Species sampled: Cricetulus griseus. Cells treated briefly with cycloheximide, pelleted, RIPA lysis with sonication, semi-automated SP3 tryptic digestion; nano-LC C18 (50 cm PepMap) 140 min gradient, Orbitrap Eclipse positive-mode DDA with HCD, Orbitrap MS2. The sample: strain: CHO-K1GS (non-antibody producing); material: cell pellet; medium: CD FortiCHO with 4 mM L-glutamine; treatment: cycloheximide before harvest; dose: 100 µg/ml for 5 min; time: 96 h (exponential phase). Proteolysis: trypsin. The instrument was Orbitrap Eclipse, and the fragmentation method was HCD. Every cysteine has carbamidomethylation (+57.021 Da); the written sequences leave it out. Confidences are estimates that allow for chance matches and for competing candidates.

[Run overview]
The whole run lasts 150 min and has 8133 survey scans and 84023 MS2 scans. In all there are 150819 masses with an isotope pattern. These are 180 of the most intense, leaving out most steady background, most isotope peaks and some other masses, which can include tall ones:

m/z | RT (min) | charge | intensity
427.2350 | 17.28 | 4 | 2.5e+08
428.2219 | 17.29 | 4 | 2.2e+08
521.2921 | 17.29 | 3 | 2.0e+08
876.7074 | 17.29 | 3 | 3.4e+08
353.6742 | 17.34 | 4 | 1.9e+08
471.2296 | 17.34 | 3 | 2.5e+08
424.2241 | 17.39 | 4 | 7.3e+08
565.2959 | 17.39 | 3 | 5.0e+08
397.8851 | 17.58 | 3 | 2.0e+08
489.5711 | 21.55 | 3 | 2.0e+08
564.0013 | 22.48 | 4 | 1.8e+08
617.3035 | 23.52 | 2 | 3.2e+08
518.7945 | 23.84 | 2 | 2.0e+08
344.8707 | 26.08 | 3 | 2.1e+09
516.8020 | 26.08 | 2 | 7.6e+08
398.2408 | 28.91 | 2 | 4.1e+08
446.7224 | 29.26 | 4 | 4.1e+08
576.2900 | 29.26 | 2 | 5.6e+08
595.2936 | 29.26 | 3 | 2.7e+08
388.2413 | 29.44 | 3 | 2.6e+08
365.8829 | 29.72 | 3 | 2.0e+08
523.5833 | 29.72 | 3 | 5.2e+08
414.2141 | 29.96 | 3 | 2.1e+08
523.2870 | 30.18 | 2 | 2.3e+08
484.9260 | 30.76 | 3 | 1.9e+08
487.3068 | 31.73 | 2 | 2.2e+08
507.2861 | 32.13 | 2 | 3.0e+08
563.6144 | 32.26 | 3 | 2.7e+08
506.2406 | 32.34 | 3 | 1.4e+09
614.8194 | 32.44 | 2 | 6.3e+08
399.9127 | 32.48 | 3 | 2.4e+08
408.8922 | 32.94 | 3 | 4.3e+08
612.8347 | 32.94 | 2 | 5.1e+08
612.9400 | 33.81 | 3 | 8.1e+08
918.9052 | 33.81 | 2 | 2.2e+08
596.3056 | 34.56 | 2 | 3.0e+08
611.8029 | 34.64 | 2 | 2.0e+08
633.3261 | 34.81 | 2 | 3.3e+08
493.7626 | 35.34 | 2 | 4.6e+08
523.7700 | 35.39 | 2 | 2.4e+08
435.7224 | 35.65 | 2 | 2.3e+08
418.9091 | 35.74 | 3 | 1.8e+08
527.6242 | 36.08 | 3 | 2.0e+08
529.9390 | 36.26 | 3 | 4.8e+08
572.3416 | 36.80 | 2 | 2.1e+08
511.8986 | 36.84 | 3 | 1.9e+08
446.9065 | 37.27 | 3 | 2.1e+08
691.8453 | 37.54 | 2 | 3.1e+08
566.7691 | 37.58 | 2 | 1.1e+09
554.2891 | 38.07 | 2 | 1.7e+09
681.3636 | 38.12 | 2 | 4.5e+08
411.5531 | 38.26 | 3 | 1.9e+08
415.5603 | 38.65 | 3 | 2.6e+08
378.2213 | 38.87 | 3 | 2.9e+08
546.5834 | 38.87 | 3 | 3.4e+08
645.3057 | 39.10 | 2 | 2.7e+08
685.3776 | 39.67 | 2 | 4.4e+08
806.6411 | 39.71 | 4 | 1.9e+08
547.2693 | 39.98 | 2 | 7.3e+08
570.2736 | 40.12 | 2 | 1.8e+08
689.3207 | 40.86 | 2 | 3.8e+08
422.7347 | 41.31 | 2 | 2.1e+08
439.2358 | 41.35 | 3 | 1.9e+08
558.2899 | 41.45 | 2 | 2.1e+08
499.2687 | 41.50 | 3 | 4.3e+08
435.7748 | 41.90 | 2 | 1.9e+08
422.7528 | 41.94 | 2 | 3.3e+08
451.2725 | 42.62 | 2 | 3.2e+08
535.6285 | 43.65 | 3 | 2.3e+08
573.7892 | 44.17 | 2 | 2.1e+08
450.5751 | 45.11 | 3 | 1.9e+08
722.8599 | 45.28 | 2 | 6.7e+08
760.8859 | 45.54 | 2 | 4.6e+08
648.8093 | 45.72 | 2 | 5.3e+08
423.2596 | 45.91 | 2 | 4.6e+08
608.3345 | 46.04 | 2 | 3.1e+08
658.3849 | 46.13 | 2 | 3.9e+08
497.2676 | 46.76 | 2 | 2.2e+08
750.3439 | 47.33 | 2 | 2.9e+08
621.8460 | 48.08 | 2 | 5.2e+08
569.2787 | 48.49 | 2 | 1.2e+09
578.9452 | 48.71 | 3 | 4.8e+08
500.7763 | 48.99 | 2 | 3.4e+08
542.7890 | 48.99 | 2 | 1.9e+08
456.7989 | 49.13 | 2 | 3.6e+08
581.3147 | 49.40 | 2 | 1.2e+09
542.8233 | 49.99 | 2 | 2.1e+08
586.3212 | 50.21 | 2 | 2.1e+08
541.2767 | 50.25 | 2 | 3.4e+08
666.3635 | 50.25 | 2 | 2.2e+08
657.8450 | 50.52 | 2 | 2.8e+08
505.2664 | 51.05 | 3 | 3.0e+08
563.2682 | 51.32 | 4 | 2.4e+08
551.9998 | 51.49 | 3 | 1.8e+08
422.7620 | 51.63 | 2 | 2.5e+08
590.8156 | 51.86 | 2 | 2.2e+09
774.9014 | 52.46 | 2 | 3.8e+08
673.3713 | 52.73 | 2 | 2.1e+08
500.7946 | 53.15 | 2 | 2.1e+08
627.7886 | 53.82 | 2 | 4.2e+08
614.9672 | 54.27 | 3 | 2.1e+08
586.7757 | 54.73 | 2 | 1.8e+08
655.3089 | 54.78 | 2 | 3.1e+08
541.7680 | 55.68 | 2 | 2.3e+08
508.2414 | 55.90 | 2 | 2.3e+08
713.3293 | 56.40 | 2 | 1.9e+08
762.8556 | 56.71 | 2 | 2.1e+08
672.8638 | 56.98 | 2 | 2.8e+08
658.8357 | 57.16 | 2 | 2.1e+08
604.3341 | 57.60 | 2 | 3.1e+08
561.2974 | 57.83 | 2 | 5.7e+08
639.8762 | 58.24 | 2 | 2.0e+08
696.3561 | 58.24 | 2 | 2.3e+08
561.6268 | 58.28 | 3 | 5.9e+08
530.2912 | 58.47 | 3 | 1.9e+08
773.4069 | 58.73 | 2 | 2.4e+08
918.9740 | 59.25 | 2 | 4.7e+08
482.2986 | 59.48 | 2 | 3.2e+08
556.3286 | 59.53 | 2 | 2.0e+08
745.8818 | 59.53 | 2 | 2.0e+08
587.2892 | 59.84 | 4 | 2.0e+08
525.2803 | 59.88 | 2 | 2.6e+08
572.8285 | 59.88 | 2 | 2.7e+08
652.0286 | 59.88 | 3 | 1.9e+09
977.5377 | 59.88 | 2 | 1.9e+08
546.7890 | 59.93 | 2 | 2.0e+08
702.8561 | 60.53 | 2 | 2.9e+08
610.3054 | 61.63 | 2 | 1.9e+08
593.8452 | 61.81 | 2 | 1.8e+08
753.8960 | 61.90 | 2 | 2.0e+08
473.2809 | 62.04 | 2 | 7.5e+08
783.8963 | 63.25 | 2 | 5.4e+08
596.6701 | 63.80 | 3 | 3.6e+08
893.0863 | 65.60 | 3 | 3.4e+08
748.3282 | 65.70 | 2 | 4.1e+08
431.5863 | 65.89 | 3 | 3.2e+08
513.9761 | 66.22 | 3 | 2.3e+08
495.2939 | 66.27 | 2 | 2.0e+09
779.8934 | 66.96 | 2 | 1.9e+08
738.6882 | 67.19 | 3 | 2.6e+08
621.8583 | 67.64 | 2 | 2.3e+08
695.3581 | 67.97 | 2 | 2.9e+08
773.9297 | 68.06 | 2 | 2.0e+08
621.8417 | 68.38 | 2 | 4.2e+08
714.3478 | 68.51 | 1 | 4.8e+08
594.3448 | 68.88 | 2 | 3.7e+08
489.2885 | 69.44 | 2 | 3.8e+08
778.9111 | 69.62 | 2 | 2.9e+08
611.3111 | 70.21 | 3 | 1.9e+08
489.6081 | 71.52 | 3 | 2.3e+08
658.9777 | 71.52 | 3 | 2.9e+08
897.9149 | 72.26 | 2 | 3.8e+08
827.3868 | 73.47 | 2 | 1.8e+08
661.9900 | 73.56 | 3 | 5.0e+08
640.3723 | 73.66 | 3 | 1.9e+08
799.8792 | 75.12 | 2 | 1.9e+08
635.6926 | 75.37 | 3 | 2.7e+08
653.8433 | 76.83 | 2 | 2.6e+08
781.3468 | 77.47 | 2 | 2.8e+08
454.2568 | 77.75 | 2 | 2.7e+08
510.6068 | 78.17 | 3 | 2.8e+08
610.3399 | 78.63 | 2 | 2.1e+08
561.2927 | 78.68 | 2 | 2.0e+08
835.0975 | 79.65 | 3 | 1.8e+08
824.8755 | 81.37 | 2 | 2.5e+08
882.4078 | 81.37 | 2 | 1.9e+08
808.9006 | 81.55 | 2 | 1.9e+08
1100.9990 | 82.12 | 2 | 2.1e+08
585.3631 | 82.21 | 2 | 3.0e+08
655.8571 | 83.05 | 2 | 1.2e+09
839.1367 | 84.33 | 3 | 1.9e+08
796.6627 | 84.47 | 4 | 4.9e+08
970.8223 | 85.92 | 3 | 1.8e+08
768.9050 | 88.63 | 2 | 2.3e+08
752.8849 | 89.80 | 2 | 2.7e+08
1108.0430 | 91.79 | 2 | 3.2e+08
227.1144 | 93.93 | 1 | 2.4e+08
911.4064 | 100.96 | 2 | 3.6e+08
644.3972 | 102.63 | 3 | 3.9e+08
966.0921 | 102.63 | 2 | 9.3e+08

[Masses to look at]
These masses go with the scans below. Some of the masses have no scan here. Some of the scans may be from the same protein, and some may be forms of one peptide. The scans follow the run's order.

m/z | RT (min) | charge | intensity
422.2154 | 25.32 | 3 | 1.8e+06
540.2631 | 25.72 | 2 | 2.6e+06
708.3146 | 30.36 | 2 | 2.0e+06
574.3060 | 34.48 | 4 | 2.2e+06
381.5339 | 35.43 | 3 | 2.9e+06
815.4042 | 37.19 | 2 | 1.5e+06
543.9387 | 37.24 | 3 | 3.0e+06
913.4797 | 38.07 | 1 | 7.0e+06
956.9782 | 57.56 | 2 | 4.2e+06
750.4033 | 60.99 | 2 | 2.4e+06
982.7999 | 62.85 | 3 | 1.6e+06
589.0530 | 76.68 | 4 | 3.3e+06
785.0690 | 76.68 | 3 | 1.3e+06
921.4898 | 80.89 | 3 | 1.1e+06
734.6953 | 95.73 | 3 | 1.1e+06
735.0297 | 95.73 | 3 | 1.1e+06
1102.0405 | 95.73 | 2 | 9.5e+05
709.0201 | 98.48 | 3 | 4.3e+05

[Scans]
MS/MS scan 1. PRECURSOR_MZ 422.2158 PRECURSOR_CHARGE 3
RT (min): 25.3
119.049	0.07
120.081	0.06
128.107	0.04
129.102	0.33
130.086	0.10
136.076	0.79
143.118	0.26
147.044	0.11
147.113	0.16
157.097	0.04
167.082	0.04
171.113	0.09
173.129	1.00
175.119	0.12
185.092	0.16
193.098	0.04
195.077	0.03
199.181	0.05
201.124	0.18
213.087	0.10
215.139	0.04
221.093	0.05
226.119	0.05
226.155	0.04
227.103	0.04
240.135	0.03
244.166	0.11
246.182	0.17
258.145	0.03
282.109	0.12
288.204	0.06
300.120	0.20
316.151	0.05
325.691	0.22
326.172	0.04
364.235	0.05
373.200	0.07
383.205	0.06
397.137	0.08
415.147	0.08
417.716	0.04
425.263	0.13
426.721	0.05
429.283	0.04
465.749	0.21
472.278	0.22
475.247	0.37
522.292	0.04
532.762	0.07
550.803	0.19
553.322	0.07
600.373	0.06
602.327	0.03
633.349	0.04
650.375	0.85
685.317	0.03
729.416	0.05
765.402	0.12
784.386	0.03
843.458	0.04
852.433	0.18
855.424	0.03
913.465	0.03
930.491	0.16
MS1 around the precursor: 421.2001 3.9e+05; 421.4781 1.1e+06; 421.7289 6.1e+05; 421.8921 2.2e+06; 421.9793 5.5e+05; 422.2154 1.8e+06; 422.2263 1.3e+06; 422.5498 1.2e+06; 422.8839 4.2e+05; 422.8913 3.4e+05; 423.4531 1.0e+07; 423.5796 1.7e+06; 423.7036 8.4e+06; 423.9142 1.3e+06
Peak identities: 175.119 y(1) +R, 288.204 y(2) +L, 425.263 y(3) +H, 553.322 y(4) +Q, 650.375 y(5) +P, 325.691 y(5)++, 765.402 y(6) +D, 383.205 y(6)++, 852.433 y(7) +S, 426.721 y(7)++, 475.247 y(8)++ +P, 532.762 y(9)++ +D, 201.124 b(2) +TV, 316.151 b(3) +D, 633.349 y(5)-NH3, 417.716 y(7)-H2O++, 173.129 a(2), 157.097 internal PS-CO, 167.082 internal PS-H2O, 185.092 internal PS, 213.087 internal DP, 226.119 internal PQ, 282.109 internal DPS-H2O, 300.120 internal DPS, 415.147 internal DPSD
Putative peptide: TVDPSDPQHLR (prob. 99%)
Source protein: BUD13 homolog (I79_019553, G3I7Q6)
Probable co-eluting peptide: YGISNEKPEVK, charge 3, m/z 421.89; its peaks: 147.113 y(1), 221.093 b(2), 246.182 y(2), 472.278 y(4), 600.373 y(5), 729.416 y(6), 843.458 y(7), 930.491 y(8)

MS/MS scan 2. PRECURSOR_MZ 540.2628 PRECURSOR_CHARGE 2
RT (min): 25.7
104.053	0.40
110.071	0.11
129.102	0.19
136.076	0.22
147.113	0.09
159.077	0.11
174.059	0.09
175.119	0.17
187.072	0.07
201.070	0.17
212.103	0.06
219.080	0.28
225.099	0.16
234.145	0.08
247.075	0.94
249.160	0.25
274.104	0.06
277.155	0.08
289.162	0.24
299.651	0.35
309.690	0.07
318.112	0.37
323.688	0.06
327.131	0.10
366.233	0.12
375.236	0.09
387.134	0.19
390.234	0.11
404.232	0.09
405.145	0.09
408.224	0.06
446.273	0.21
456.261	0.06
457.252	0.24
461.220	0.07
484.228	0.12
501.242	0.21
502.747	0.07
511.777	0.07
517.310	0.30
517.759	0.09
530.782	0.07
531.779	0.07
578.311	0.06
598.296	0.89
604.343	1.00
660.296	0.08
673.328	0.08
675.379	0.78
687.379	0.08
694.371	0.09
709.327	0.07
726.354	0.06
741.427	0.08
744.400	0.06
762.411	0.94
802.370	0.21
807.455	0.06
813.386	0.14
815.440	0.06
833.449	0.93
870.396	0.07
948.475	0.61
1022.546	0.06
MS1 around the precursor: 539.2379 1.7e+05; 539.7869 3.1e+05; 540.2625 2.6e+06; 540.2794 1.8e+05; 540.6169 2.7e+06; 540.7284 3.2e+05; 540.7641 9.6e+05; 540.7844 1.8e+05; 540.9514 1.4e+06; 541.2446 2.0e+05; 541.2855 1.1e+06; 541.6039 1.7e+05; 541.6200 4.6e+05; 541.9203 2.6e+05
Peak identities: 175.119 y(1) +R, 375.236 y(3) +TV, 446.273 y(4) +A, 517.310 y(5) +A, 604.343 y(6) +S, 675.379 y(7) +A, 762.411 y(8) +S, 833.449 y(9) +A, 948.475 y(10) +D, 247.075 b(2) +MD, 318.112 b(3) +A, 405.145 b(4) +S, 744.400 y(8)-H2O, 815.440 y(9)-H2O, 408.224 y(9)-H2O++, 387.134 b(4)-H2O, 219.080 a(2), 159.077 internal AS, 187.072 internal DA, 274.104 internal DAS, 104.053 Imm-M
Putative peptide: MDASASAATVR (prob. 99%)
Source protein: Aflatoxin B1 aldehyde reductase member 2 isoform X2 (LOC100751755, A0A8C2M8R7)
Probable co-eluting peptide: SHKPLMLSQPPDNR, charge 3, m/z 540.62; its peaks: 225.099 b(2), 289.162 y(2), 501.242 y(4), 598.296 y(5), 694.371 b(6), 726.354 y(6), 807.455 b(7), 813.386 y(7), 1022.546 b(9)

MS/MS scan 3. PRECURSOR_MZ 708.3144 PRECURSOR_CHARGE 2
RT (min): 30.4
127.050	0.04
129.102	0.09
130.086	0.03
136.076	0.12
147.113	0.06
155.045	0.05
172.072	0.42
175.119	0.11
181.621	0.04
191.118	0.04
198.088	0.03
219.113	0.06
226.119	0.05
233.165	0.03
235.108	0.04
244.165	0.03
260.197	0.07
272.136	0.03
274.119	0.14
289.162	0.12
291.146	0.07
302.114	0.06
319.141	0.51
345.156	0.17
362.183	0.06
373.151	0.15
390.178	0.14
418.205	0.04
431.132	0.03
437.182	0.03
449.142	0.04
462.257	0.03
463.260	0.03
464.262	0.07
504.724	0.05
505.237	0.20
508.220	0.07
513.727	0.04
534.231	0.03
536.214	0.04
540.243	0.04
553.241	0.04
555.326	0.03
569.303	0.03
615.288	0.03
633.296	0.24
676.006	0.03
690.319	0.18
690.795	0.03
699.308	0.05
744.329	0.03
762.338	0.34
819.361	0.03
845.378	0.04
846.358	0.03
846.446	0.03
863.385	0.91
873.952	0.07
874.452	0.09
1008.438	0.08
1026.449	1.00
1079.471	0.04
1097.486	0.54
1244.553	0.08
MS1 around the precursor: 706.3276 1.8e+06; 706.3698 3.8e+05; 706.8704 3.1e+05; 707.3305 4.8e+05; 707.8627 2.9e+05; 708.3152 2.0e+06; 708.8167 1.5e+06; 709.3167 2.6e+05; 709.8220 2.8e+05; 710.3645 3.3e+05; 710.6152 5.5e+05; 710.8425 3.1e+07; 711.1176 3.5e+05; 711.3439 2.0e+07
Peak identities: 175.119 y(1) +R, 289.162 y(2) +N, 418.205 y(3) +E, 505.237 y(4) +S, 633.296 y(5) +Q, 762.338 y(6) +E, 863.385 y(7) +T, 1026.449 y(8) +Y, 513.727 y(8)++, 1097.486 y(9) +A, 1244.553 y(10) +F, 172.072 b(2) +GN, 319.141 b(3) +F, 390.178 b(4) +A, 553.241 b(5) +Y, 272.136 y(2)-NH3, 615.288 y(5)-H2O, 744.329 y(6)-H2O, 845.378 y(7)-H2O, 846.358 y(7)-NH3, 1008.438 y(8)-H2O, 504.724 y(8)-H2O++, 1079.471 y(9)-H2O, 540.243 y(9)-H2O++, 155.045 b(2)-NH3, 302.114 b(3)-NH3, 373.151 b(4)-NH3, 536.214 b(5)-NH3, 291.146 a(3), 362.183 a(4), 699.308 p-H2O++, 191.118 internal FA-CO, 219.113 internal FA, 235.108 internal AY, 136.076 Imm-Y
Putative peptide: GNFAYTEQSENR (prob. 99%)
Source protein: Protein SCAF11-like protein (H671_2g5574, A0A061IFK5)

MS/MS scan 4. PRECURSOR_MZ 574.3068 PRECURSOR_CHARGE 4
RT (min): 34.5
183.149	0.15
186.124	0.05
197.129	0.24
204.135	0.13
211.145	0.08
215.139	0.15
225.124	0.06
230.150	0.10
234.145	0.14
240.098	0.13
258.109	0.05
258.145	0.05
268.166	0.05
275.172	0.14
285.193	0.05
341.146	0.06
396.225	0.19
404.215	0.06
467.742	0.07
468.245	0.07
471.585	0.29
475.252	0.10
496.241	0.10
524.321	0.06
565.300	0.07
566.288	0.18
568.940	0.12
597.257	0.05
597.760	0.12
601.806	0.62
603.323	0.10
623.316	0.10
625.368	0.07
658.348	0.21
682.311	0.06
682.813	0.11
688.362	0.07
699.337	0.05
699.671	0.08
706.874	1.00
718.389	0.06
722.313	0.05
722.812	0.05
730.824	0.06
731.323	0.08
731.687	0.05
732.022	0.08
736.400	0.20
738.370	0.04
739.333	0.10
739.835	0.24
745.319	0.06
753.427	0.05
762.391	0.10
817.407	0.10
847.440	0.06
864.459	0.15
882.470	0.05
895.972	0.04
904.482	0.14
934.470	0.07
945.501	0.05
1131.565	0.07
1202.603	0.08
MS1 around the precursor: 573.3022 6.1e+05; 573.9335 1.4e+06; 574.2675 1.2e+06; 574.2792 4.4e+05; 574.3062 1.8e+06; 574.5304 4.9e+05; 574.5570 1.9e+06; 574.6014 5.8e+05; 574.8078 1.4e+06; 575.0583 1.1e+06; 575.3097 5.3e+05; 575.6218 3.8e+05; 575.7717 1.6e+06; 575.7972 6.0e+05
Peak identities: 204.135 y(2) +GK, 275.172 y(3) +A, 404.215 y(4) +E, 475.252 y(5) +A, 688.362 y(7) +NV, 817.407 y(8) +E, 945.501 y(9) +K, 1131.565 y(11) +GE, 566.288 y(11)++, 1202.603 y(12) +A, 601.806 y(12)++, 658.348 y(13)++ +L, 706.874 y(14)++ +P, 471.585 y(14)+++, 904.482 y(18)++, 603.323 y(18)+++, 258.109 b(2) +EQ, 882.470 b(8), 186.124 y(2)-H2O, 258.145 y(3)-NH3, 762.391 y(15)-NH3++, 847.440 y(17)-NH3++, 895.972 y(18)-NH3++, 240.098 b(2)-H2O, 341.146 b(3)-H2O, 623.316 b(6)-H2O, 736.400 b(7)-H2O, 864.459 b(8)-H2O, 183.149 internal PL-CO, 211.145 internal PL, 230.150 internal TK, 268.166 internal PGL, 396.225 internal PGLQ, 468.245 internal PLAGE
Putative peptide: EQTKPGLQPLAGEKENVAEAGK (prob. 99%)
Source protein: Protein MGARP N-terminal domain-containing protein (H671_1g2665, A0A061IPT2)

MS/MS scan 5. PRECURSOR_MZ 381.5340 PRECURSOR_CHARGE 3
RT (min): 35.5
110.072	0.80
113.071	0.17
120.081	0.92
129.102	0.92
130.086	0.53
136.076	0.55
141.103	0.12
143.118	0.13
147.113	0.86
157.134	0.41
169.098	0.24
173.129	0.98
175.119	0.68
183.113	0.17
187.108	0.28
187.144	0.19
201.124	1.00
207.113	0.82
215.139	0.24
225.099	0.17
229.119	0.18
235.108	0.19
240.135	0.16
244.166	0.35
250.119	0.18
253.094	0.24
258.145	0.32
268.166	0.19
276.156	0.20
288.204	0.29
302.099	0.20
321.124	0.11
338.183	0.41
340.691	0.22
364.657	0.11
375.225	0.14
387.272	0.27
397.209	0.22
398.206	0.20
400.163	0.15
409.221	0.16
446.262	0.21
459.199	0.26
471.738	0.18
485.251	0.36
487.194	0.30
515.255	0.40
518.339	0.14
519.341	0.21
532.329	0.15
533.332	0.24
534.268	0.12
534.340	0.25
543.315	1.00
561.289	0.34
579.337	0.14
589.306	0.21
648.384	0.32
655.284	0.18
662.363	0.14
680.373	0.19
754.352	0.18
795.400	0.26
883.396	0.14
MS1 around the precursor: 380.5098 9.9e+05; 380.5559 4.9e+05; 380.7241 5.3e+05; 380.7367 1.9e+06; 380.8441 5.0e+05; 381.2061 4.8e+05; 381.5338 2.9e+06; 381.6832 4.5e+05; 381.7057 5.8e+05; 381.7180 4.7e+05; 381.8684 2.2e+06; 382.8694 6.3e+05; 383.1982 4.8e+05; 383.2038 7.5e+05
Peak identities: 147.113 y(1) +K, 276.156 y(2) +E, 375.225 y(3) +V, 446.262 y(4) +A, 543.315 y(5) +P, 680.373 y(6) +H, 340.691 y(6)++, 795.400 y(7) +D, 398.206 y(7)++, 471.738 y(8)++ +F, 515.255 y(9)++ +S, 201.124 b(2) +LS, 129.102 y(1)-H2O, 130.086 y(1)-NH3, 258.145 y(2)-H2O, 662.363 y(6)-H2O, 183.113 b(2)-H2O, 173.129 a(2), 141.103 internal PA-CO, 169.098 internal PA, 207.113 internal SF-CO, 225.099 internal DH-CO, 229.119 internal VE, 235.108 internal SF, 253.094 internal DH, 268.166 internal PAV, 397.209 internal PAVE, 400.163 internal FDH, 487.194 internal SFDH, 110.072 Imm-H, 120.081 Imm-F
Putative peptide: LSFDHPAVEK (prob. 99%)
Source protein: Protein SCAF11-like protein (H671_2g5574, A0A061IFK5)

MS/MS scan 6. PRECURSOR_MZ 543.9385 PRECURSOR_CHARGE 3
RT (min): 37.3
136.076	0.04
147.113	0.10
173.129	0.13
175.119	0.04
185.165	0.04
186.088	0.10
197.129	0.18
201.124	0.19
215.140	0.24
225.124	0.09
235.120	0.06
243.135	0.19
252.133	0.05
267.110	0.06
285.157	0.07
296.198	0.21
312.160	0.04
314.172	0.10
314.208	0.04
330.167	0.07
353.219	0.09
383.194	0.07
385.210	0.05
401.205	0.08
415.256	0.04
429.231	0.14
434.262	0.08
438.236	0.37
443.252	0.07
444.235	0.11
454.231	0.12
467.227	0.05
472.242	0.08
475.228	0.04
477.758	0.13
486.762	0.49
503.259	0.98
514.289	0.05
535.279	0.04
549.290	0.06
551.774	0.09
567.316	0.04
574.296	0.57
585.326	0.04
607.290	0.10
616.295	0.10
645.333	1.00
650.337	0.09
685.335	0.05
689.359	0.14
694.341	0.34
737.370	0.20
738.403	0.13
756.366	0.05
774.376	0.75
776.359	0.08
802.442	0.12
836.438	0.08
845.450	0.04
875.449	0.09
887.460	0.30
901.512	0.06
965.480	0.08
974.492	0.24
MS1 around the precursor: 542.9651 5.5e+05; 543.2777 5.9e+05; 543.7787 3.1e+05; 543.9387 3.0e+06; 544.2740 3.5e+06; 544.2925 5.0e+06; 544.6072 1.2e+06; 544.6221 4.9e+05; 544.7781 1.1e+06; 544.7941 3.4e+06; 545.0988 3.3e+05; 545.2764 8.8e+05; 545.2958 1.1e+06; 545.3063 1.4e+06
Peak identities: 147.113 y(1) +K, 434.262 y(4) +TSV, 549.290 y(5) +D, 650.337 y(6) +T, 737.370 y(7) +S, 836.438 y(8) +V, 965.480 y(9) +E, 551.774 y(10)++ +H, 616.295 y(11)++ +E, 694.341 y(13)++ +GV, 243.135 b(2) +EL, 607.290 y(11)-H2O++, 685.335 y(13)-H2O++, 225.124 b(2)-H2O, 776.359 b(7)-H2O, 215.140 a(2)
Putative peptide: ELGVEHEVSTDTSVK (prob. 99%)
Source protein: Protein SCAF11-like protein (H671_2g5574, A0A061IFK5)

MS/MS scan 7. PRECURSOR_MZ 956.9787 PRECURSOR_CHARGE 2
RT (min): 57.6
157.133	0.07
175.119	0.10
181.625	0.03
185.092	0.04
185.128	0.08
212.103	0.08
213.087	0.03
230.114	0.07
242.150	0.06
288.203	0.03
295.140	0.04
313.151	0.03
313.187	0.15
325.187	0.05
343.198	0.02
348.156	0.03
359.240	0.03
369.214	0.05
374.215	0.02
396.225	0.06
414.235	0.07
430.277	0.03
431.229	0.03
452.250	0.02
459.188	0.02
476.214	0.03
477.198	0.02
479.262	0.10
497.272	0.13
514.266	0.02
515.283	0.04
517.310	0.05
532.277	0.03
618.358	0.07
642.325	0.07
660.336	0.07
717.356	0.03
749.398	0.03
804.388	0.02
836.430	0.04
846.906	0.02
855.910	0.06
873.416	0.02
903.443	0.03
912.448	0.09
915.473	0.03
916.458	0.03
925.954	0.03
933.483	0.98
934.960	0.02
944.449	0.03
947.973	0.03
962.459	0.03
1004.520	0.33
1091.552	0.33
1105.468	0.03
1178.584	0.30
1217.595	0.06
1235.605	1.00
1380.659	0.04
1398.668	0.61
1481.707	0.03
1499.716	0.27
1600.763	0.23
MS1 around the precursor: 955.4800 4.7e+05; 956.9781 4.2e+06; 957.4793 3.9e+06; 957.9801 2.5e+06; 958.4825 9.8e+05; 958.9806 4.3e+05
Peak identities: 175.119 y(1) +R, 288.203 y(2) +L, 359.240 y(3) +A, 430.277 y(4) +A, 517.310 y(5) +S, 618.358 y(6) +T, 749.398 y(7) +M, 836.430 y(8) +S, 933.483 y(9) +P, 1004.520 y(10) +A, 1091.552 y(11) +S, 1178.584 y(12) +S, 1235.605 y(13) +G, 1398.668 y(14) +Y, 1499.716 y(15) +T, 1600.763 y(16) +T, 185.128 b(2) +AL, 313.187 b(3) +Q, 414.235 b(4) +T, 515.283 b(5) +T, 915.473 y(9)-H2O, 916.458 y(9)-NH3, 1217.595 y(13)-H2O, 1380.659 y(14)-H2O, 1481.707 y(15)-H2O, 855.910 y(17)-H2O++, 912.448 y(18)-H2O++, 396.225 b(4)-H2O, 497.272 b(5)-H2O, 660.336 b(6)-H2O, 717.356 b(7)-H2O, 804.388 b(8)-H2O, 962.459 b(10)-H2O, 157.133 a(2), 947.973 p-H2O++, 185.092 internal PS, 212.103 internal QT-H2O, 230.114 internal QT, 242.150 internal LQ, 325.187 internal LQT-H2O, 343.198 internal LQT
Putative peptide: ALQTTYGSSAPSMTSAALR (prob. 99%)
Source protein: Aflatoxin B1 aldehyde reductase member 2 isoform X2 (LOC100751755, A0A8C2M8R7)

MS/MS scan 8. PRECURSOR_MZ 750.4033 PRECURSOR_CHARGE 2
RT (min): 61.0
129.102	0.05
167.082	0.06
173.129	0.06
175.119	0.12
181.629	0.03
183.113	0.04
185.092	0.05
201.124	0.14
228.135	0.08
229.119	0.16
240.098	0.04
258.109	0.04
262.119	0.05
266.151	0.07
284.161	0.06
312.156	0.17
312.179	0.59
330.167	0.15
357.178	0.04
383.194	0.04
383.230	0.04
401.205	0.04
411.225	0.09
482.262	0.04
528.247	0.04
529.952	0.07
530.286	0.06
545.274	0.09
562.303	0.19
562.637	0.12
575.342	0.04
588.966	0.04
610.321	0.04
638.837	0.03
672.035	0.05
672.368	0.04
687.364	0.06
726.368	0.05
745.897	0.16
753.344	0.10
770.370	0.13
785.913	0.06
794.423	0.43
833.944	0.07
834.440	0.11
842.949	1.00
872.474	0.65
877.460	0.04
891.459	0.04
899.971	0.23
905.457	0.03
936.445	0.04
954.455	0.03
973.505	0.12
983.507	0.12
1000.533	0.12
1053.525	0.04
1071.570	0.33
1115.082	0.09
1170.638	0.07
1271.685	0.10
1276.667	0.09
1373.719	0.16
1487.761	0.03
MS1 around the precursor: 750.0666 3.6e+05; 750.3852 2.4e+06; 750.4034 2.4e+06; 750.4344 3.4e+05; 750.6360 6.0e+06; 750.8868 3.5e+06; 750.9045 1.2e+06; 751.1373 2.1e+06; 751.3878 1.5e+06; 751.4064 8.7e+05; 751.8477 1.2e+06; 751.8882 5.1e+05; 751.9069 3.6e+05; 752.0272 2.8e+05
Peak identities: 575.342 y(5), 872.474 y(8) +PAE, 1000.533 y(9) +Q, 1071.570 y(10) +A, 1170.638 y(11) +V, 1271.685 y(12) +T, 229.119 b(2) +VE, 330.167 b(3) +T, 129.102 y(1)-H2O, 687.364 y(6)-NH3, 983.507 y(9)-NH3, 312.156 b(3)-H2O, 411.225 b(4)-H2O, 482.262 b(5)-H2O, 610.321 b(6)-H2O, 201.124 a(2), 401.205 internal ETVA
Putative peptide: VETVAQPAESLLDK (prob. 90%)
Source protein: Protein SCAF11-like protein (H671_2g5574, A0A061IFK5)
Probable co-eluting peptide: LNEQEGVPSVFNPPPSRPLQVNTADHR, charge 4, m/z 750.39; its peaks: 175.119 y(1), 228.135 b(2), 312.179 y(2), 357.178 b(3), 770.370 b(7), 954.455 b(9), 1053.525 b(10)

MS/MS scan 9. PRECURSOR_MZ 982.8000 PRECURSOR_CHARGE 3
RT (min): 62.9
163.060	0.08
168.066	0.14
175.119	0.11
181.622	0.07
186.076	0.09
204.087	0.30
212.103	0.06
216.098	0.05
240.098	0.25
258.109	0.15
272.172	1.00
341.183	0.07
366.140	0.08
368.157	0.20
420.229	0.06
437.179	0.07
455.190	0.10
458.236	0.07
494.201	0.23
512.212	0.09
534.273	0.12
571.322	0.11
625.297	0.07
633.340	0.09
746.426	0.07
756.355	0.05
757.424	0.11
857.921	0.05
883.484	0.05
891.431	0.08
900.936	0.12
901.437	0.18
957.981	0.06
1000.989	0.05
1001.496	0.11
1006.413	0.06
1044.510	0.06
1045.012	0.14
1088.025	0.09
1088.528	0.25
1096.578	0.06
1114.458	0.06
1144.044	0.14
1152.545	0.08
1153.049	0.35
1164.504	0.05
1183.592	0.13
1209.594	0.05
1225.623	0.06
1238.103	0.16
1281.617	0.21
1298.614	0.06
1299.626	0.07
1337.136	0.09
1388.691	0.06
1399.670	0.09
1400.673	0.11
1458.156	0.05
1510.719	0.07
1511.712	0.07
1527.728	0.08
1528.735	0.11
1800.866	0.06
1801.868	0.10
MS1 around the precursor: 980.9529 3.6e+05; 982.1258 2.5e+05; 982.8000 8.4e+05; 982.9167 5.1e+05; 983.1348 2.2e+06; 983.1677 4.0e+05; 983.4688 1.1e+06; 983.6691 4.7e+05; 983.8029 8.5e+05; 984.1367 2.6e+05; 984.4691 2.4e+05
Peak identities: 420.229 y(3) +CLK, 534.273 y(4) +N, 633.340 y(5) +V, 746.426 y(6) +L, 883.484 y(7) +H, 1183.592 y(10) +GEN, 1298.614 y(11) +D, 1399.670 y(12) +T, 1527.728 y(13) +Q, 1800.866 y(16) +SSV, 900.936 y(16)++, 1000.989 y(18)++ +SI, 1044.510 y(19)++ +S, 1088.025 y(20)++ +S, 1152.545 y(21)++ +E, 258.109 b(2) +EQ, 1400.673 y(26)-NH3++, 240.098 b(2)-H2O, 368.157 b(3)-H2O, 455.190 b(4)-H2O, 512.212 b(5)-H2O, 625.297 b(6)-H2O, 901.437 y(16)++ 13C, 1001.496 y(18)++ 13C, 1045.012 y(19)++ 13C, 1299.626 y(11) 13C, 1528.735 y(13) 13C, 1801.868 y(16) 13C
Putative peptide: EQQSGIESSSISSVQTDGENHLVNCLK (prob. 99%)
Source protein: Protein SCAF11-like protein (H671_2g5574, A0A061IFK5)

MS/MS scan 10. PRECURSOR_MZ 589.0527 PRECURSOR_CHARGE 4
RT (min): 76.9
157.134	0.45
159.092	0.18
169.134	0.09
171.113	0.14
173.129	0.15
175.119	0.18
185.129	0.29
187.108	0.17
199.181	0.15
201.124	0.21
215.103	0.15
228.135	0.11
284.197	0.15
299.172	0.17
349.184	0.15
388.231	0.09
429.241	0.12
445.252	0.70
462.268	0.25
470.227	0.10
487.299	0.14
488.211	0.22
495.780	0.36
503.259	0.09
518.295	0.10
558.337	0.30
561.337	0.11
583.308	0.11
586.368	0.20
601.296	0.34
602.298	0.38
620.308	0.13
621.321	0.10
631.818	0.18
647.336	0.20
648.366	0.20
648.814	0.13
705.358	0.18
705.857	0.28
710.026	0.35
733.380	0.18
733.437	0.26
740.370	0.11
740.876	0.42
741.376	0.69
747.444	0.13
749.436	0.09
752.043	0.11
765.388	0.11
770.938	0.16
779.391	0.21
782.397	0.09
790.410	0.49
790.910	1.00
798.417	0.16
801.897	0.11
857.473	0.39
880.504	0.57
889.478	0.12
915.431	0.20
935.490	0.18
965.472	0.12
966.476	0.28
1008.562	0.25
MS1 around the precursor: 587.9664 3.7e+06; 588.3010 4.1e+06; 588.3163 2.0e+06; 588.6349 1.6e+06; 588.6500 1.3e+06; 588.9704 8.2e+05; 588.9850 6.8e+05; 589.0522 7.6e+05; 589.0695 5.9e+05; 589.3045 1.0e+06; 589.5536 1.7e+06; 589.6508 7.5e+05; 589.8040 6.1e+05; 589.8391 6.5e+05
Peak identities: 175.119 y(1) +R, 518.295 y(4) +ETL, 647.336 y(5) +E, 857.473 y(7) +PI, 429.241 y(7)++, 801.897 y(14)++, 752.043 y(19)+++, 215.103 b(2) +VD, 620.308 b(5)-H2O, 187.108 a(2)
Putative peptide: VDLFYLHAPDHSTPIEETLR (prob. 90%)
Source protein: Aflatoxin B1 aldehyde reductase member 2 isoform X2 (LOC100751755, A0A8C2M8R7)
Probable co-eluting peptide: RTDDIPVWDQEFLK, charge 3, m/z 587.97; its peaks: 488.211 b(4), 601.296 b(5), 779.391 y(6), 965.472 y(7)

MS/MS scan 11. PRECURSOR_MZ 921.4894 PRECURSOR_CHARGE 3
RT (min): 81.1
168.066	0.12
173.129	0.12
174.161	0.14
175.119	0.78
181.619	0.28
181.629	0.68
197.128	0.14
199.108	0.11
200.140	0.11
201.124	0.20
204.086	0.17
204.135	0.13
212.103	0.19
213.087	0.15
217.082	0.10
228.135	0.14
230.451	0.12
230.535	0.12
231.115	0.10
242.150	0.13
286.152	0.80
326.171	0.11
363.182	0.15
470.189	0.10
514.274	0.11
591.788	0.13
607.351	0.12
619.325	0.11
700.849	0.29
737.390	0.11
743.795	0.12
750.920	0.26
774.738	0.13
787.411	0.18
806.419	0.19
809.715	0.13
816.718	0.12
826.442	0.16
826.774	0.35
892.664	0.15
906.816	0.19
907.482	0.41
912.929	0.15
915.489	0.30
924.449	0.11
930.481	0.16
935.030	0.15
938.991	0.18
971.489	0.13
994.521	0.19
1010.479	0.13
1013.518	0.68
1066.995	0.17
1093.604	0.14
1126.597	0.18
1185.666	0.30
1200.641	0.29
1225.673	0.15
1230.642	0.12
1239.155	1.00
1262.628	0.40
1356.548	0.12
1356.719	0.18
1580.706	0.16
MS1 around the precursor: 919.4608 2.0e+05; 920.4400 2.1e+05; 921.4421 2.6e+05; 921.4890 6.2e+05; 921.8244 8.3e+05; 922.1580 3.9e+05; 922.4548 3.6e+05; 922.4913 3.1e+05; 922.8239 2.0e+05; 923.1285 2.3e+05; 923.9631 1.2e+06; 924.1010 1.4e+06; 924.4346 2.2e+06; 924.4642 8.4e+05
Peak identities: 175.119 y(1) +R, 363.182 y(3) +MG, 1262.628 y(12), 1239.155 y(25)++, 826.442 y(25)+++, 286.152 b(2) +(ac)-SR, 750.920 b(15)++, 935.030 b(19)++, 1200.641 b(24)++, 806.419 y(15)-NH3++, 1230.642 y(25)-NH3++, 915.489 p-H2O+++, 242.150 internal LGA, 826.774 y(25)+++ 13C
Putative peptide: (ac)-SRPPPLGATSGAPLRPATVLGTMEMGR (prob. 60%)
Source protein: Aflatoxin B1 aldehyde reductase member 2 isoform X2 (LOC100751755, A0A8C2M8R7), if the peptide is right
Probable co-eluting peptide: EGDSVMVLPTIPEEEAK, charge 2, m/z 922.45; its peaks: 1013.518 y(9), 1126.597 y(10), 1225.673 y(11), 1356.719 y(12)

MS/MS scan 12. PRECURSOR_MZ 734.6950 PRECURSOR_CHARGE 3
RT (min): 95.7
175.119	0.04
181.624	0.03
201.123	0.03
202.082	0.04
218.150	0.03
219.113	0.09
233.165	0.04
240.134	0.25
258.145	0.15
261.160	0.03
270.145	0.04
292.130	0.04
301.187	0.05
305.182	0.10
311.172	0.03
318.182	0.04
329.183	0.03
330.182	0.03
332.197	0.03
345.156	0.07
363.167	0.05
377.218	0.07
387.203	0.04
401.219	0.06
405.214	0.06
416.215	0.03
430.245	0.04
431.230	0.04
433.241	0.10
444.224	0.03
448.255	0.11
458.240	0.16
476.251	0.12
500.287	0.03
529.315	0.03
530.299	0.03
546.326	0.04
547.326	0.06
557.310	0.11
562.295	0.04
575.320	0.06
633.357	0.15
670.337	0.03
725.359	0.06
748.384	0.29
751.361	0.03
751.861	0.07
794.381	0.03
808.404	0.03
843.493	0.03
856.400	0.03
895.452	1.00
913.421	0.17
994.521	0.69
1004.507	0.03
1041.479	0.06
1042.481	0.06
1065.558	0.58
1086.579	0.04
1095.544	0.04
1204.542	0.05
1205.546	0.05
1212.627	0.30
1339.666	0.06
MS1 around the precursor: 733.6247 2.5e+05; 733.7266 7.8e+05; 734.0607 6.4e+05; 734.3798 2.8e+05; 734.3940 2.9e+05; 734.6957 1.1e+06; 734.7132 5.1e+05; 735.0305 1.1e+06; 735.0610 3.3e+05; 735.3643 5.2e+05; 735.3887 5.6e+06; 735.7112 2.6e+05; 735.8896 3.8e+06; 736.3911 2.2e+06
Peak identities: 175.119 y(1) +R, 377.218 y(3) +TT, 448.255 y(4) +A, 562.295 y(5) +N, 725.359 y(6) +Y, 856.400 y(7) +M, 913.421 y(8) +G, 1041.479 y(9) +Q, 1204.542 y(10) +Y, 751.361 y(13)++ +PTV, 202.082 b(2) +SN, 430.245 y(4)-H2O, 431.230 y(4)-NH3, 1042.481 y(9) 13C, 1205.546 y(10) 13C
Putative peptide: SNSWILPTVYQGMYNATTR (prob. 90%)
Source protein: Aflatoxin B1 aldehyde reductase member 2 isoform X2 (LOC100751755, A0A8C2M8R7)
Probable co-eluting peptide: GSIFAVFDSIQSAK, charge 2, m/z 735.39; its peaks: 218.150 y(2), 258.145 b(3), 305.182 y(3), 405.214 b(4), 433.241 y(4), 476.251 b(5), 546.326 y(5), 575.320 b(6), 633.357 y(6), 748.384 y(7), 895.452 y(8), 994.521 y(9), 1065.558 y(10), 1212.627 y(11)

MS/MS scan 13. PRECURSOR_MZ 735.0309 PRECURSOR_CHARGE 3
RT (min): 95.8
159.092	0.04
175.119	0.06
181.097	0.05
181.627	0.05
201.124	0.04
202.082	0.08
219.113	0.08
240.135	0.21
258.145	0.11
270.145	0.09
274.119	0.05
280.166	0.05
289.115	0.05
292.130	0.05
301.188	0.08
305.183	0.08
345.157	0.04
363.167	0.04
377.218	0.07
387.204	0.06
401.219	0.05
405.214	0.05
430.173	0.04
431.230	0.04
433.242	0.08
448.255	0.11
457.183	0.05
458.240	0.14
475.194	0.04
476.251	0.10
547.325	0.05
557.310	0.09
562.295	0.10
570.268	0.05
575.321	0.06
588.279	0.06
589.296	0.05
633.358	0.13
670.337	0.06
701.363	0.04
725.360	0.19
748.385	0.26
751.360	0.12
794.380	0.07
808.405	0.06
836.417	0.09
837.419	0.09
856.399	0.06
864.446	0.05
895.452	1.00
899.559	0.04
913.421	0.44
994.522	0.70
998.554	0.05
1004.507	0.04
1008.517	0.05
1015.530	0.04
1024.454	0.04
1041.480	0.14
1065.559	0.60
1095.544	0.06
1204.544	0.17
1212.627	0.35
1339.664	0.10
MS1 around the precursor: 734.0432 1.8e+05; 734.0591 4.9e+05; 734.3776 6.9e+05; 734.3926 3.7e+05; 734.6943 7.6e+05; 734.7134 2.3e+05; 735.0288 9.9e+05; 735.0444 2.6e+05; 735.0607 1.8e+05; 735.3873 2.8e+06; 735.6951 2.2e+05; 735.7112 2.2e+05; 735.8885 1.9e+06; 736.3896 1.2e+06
Peak identities: 175.119 y(1) +R, 377.218 y(3) +TT, 448.255 y(4) +A, 562.295 y(5) +N, 725.360 y(6) +Y, 856.399 y(7) +M, 913.421 y(8) +G, 1041.480 y(9) +Q, 1204.544 y(10) +Y, 751.360 y(13)++ +PTV, 864.446 y(15)++ +IL, 202.082 b(2) +SN, 289.115 b(3) +S, 475.194 b(4) +W, 588.279 b(5) +I, 701.363 b(6) +L, 431.230 y(4)-NH3, 1024.454 y(9)-NH3, 457.183 b(4)-H2O, 570.268 b(5)-H2O, 387.204 internal SWI, 589.296 internal PTVYQ, 159.092 Imm-W
Putative peptide: SNSWILPTVYQGMYNATTR picked at isotope +1 (prob. 99%)
Source protein: Aflatoxin B1 aldehyde reductase member 2 isoform X2 (LOC100751755, A0A8C2M8R7)

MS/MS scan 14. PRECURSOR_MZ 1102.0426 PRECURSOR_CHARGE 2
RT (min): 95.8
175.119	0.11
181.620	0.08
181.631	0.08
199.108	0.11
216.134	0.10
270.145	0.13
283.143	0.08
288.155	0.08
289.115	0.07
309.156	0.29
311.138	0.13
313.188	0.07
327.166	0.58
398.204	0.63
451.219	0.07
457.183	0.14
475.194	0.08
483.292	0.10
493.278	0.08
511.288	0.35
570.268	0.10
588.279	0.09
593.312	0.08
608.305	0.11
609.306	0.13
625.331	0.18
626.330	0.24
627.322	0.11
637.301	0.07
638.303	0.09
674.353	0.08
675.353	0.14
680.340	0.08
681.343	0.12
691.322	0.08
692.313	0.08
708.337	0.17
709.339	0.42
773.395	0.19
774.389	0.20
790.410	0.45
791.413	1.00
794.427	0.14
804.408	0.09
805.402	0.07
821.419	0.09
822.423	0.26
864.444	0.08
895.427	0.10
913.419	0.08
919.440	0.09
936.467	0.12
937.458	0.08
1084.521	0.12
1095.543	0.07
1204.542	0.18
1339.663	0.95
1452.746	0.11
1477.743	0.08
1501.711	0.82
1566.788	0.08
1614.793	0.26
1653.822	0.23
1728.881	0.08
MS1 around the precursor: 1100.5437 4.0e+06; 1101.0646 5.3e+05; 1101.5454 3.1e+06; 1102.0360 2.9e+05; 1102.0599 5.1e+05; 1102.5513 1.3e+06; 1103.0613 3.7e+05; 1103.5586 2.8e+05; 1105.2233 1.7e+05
Peak identities: 175.119 y(1) +R, 913.419 y(8), 1204.542 y(10) +YQ, 1501.711 y(13) +PTV, 1614.793 y(14) +L, 864.444 y(15)++ +I, 289.115 b(3) +SNS, 475.194 b(4) +W, 588.279 b(5) +I, 708.337 y(6)-NH3, 457.183 b(4)-H2O, 570.268 b(5)-H2O, 709.339 y(6)-NH3 13C
Putative peptide: SNSWILPTVYQGMYNATTR picked at isotope +1 (prob. 90%)
Source protein: Aflatoxin B1 aldehyde reductase member 2 isoform X2 (LOC100751755, A0A8C2M8R7)

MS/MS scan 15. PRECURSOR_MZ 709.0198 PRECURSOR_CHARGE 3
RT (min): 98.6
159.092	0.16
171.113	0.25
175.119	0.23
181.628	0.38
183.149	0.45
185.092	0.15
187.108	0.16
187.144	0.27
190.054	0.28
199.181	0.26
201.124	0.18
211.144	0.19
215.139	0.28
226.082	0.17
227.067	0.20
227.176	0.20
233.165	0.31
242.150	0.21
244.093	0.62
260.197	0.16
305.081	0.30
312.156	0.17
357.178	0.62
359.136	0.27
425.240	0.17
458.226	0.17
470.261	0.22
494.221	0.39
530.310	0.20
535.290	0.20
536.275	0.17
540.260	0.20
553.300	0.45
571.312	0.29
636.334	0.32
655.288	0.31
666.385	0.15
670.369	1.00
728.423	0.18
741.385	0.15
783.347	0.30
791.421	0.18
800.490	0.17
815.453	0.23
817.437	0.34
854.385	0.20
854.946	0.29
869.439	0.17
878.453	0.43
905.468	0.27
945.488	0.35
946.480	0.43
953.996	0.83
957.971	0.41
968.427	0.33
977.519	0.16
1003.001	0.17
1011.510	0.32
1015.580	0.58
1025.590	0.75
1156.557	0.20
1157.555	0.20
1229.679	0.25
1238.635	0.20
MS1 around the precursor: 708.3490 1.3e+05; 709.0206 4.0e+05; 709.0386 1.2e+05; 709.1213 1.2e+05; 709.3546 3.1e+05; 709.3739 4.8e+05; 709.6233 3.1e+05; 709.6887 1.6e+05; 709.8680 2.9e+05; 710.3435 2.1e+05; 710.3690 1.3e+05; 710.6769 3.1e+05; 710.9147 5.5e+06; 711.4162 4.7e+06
Peak identities: 175.119 y(1) +R, 540.260 y(4) +AMY, 655.288 y(5) +D, 783.347 y(6) +Q, 854.385 y(7) +A, 968.427 y(8) +N, 171.113 b(2) +AV
Putative peptide: AVFDQIIELQNAQDAMYR (prob. 90%)
Source protein: Gamma-tubulin complex component 3 (Tubgcp3, G3HK64)
Probable co-eluting peptide: WGDIEFPPPFGR, charge 2, m/z 709.35; its peaks: 359.136 b(3), 670.369 y(6), 817.437 y(7), 946.480 y(8)

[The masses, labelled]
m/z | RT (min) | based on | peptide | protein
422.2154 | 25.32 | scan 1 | TVDPSDPQHLR | BUD13 homolog (G3I7Q6)
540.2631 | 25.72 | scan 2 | MDASASAATVR | Aflatoxin B1 aldehyde reductase member 2 isoform X2 (A0A8C2M8R7)
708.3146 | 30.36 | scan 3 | GNFAYTEQSENR | Protein SCAF11-like protein (A0A061IFK5)
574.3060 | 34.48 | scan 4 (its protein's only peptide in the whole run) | EQTKPGLQPLAGEKENVAEAGK | Protein MGARP N-terminal domain-containing protein (A0A061IPT2) (rests on one peptide)
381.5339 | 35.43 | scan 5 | LSFDHPAVEK | Protein SCAF11-like protein (A0A061IFK5)
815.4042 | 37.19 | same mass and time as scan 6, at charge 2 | ELGVEHEVSTDTSVK | Protein SCAF11-like protein (A0A061IFK5)
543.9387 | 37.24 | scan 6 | ELGVEHEVSTDTSVK | Protein SCAF11-like protein (A0A061IFK5)
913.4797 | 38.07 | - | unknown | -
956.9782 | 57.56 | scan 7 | ALQTTYGSSAPSMTSAALR | Aflatoxin B1 aldehyde reductase member 2 isoform X2 (A0A8C2M8R7)
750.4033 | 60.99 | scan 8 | VETVAQPAESLLDK | Protein SCAF11-like protein (A0A061IFK5)
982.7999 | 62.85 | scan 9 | EQQSGIESSSISSVQTDGENHLVNCLK | Protein SCAF11-like protein (A0A061IFK5)
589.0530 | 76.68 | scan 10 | VDLFYLHAPDHSTPIEETLR | Aflatoxin B1 aldehyde reductase member 2 isoform X2 (A0A8C2M8R7)
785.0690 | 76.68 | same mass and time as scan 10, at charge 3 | VDLFYLHAPDHSTPIEETLR | Aflatoxin B1 aldehyde reductase member 2 isoform X2 (A0A8C2M8R7)
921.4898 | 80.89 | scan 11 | (ac)-SRPPPLGATSGAPLRPATVLGTMEMGR (uncertain) | Aflatoxin B1 aldehyde reductase member 2 isoform X2 (A0A8C2M8R7), if the peptide is right
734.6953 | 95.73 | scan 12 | SNSWILPTVYQGMYNATTR | Aflatoxin B1 aldehyde reductase member 2 isoform X2 (A0A8C2M8R7)
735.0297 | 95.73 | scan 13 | SNSWILPTVYQGMYNATTR picked at isotope +1 | Aflatoxin B1 aldehyde reductase member 2 isoform X2 (A0A8C2M8R7)
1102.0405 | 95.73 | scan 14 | SNSWILPTVYQGMYNATTR picked at isotope +1 | Aflatoxin B1 aldehyde reductase member 2 isoform X2 (A0A8C2M8R7)
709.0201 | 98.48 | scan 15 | AVFDQIIELQNAQDAMYR | Tubgcp3

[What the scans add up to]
- Scans 2, 7, 10, 12, 13 and 14: 4 peptides of Aflatoxin B1 aldehyde reductase member 2 isoform X2 (LOC100751755, A0A8C2M8R7). These scans cover residues 59-69, 143-162, 195-213 and 287-305 of its 367 residues. Scan 11 may belong here too.
- Scans 3, 5, 6, 8 and 9: 5 peptides of Protein SCAF11-like protein (H671_2g5574, A0A061IFK5). These scans cover residues 684-710, 757-771, 1010-1033 and 1333-1344 of its 1725 residues.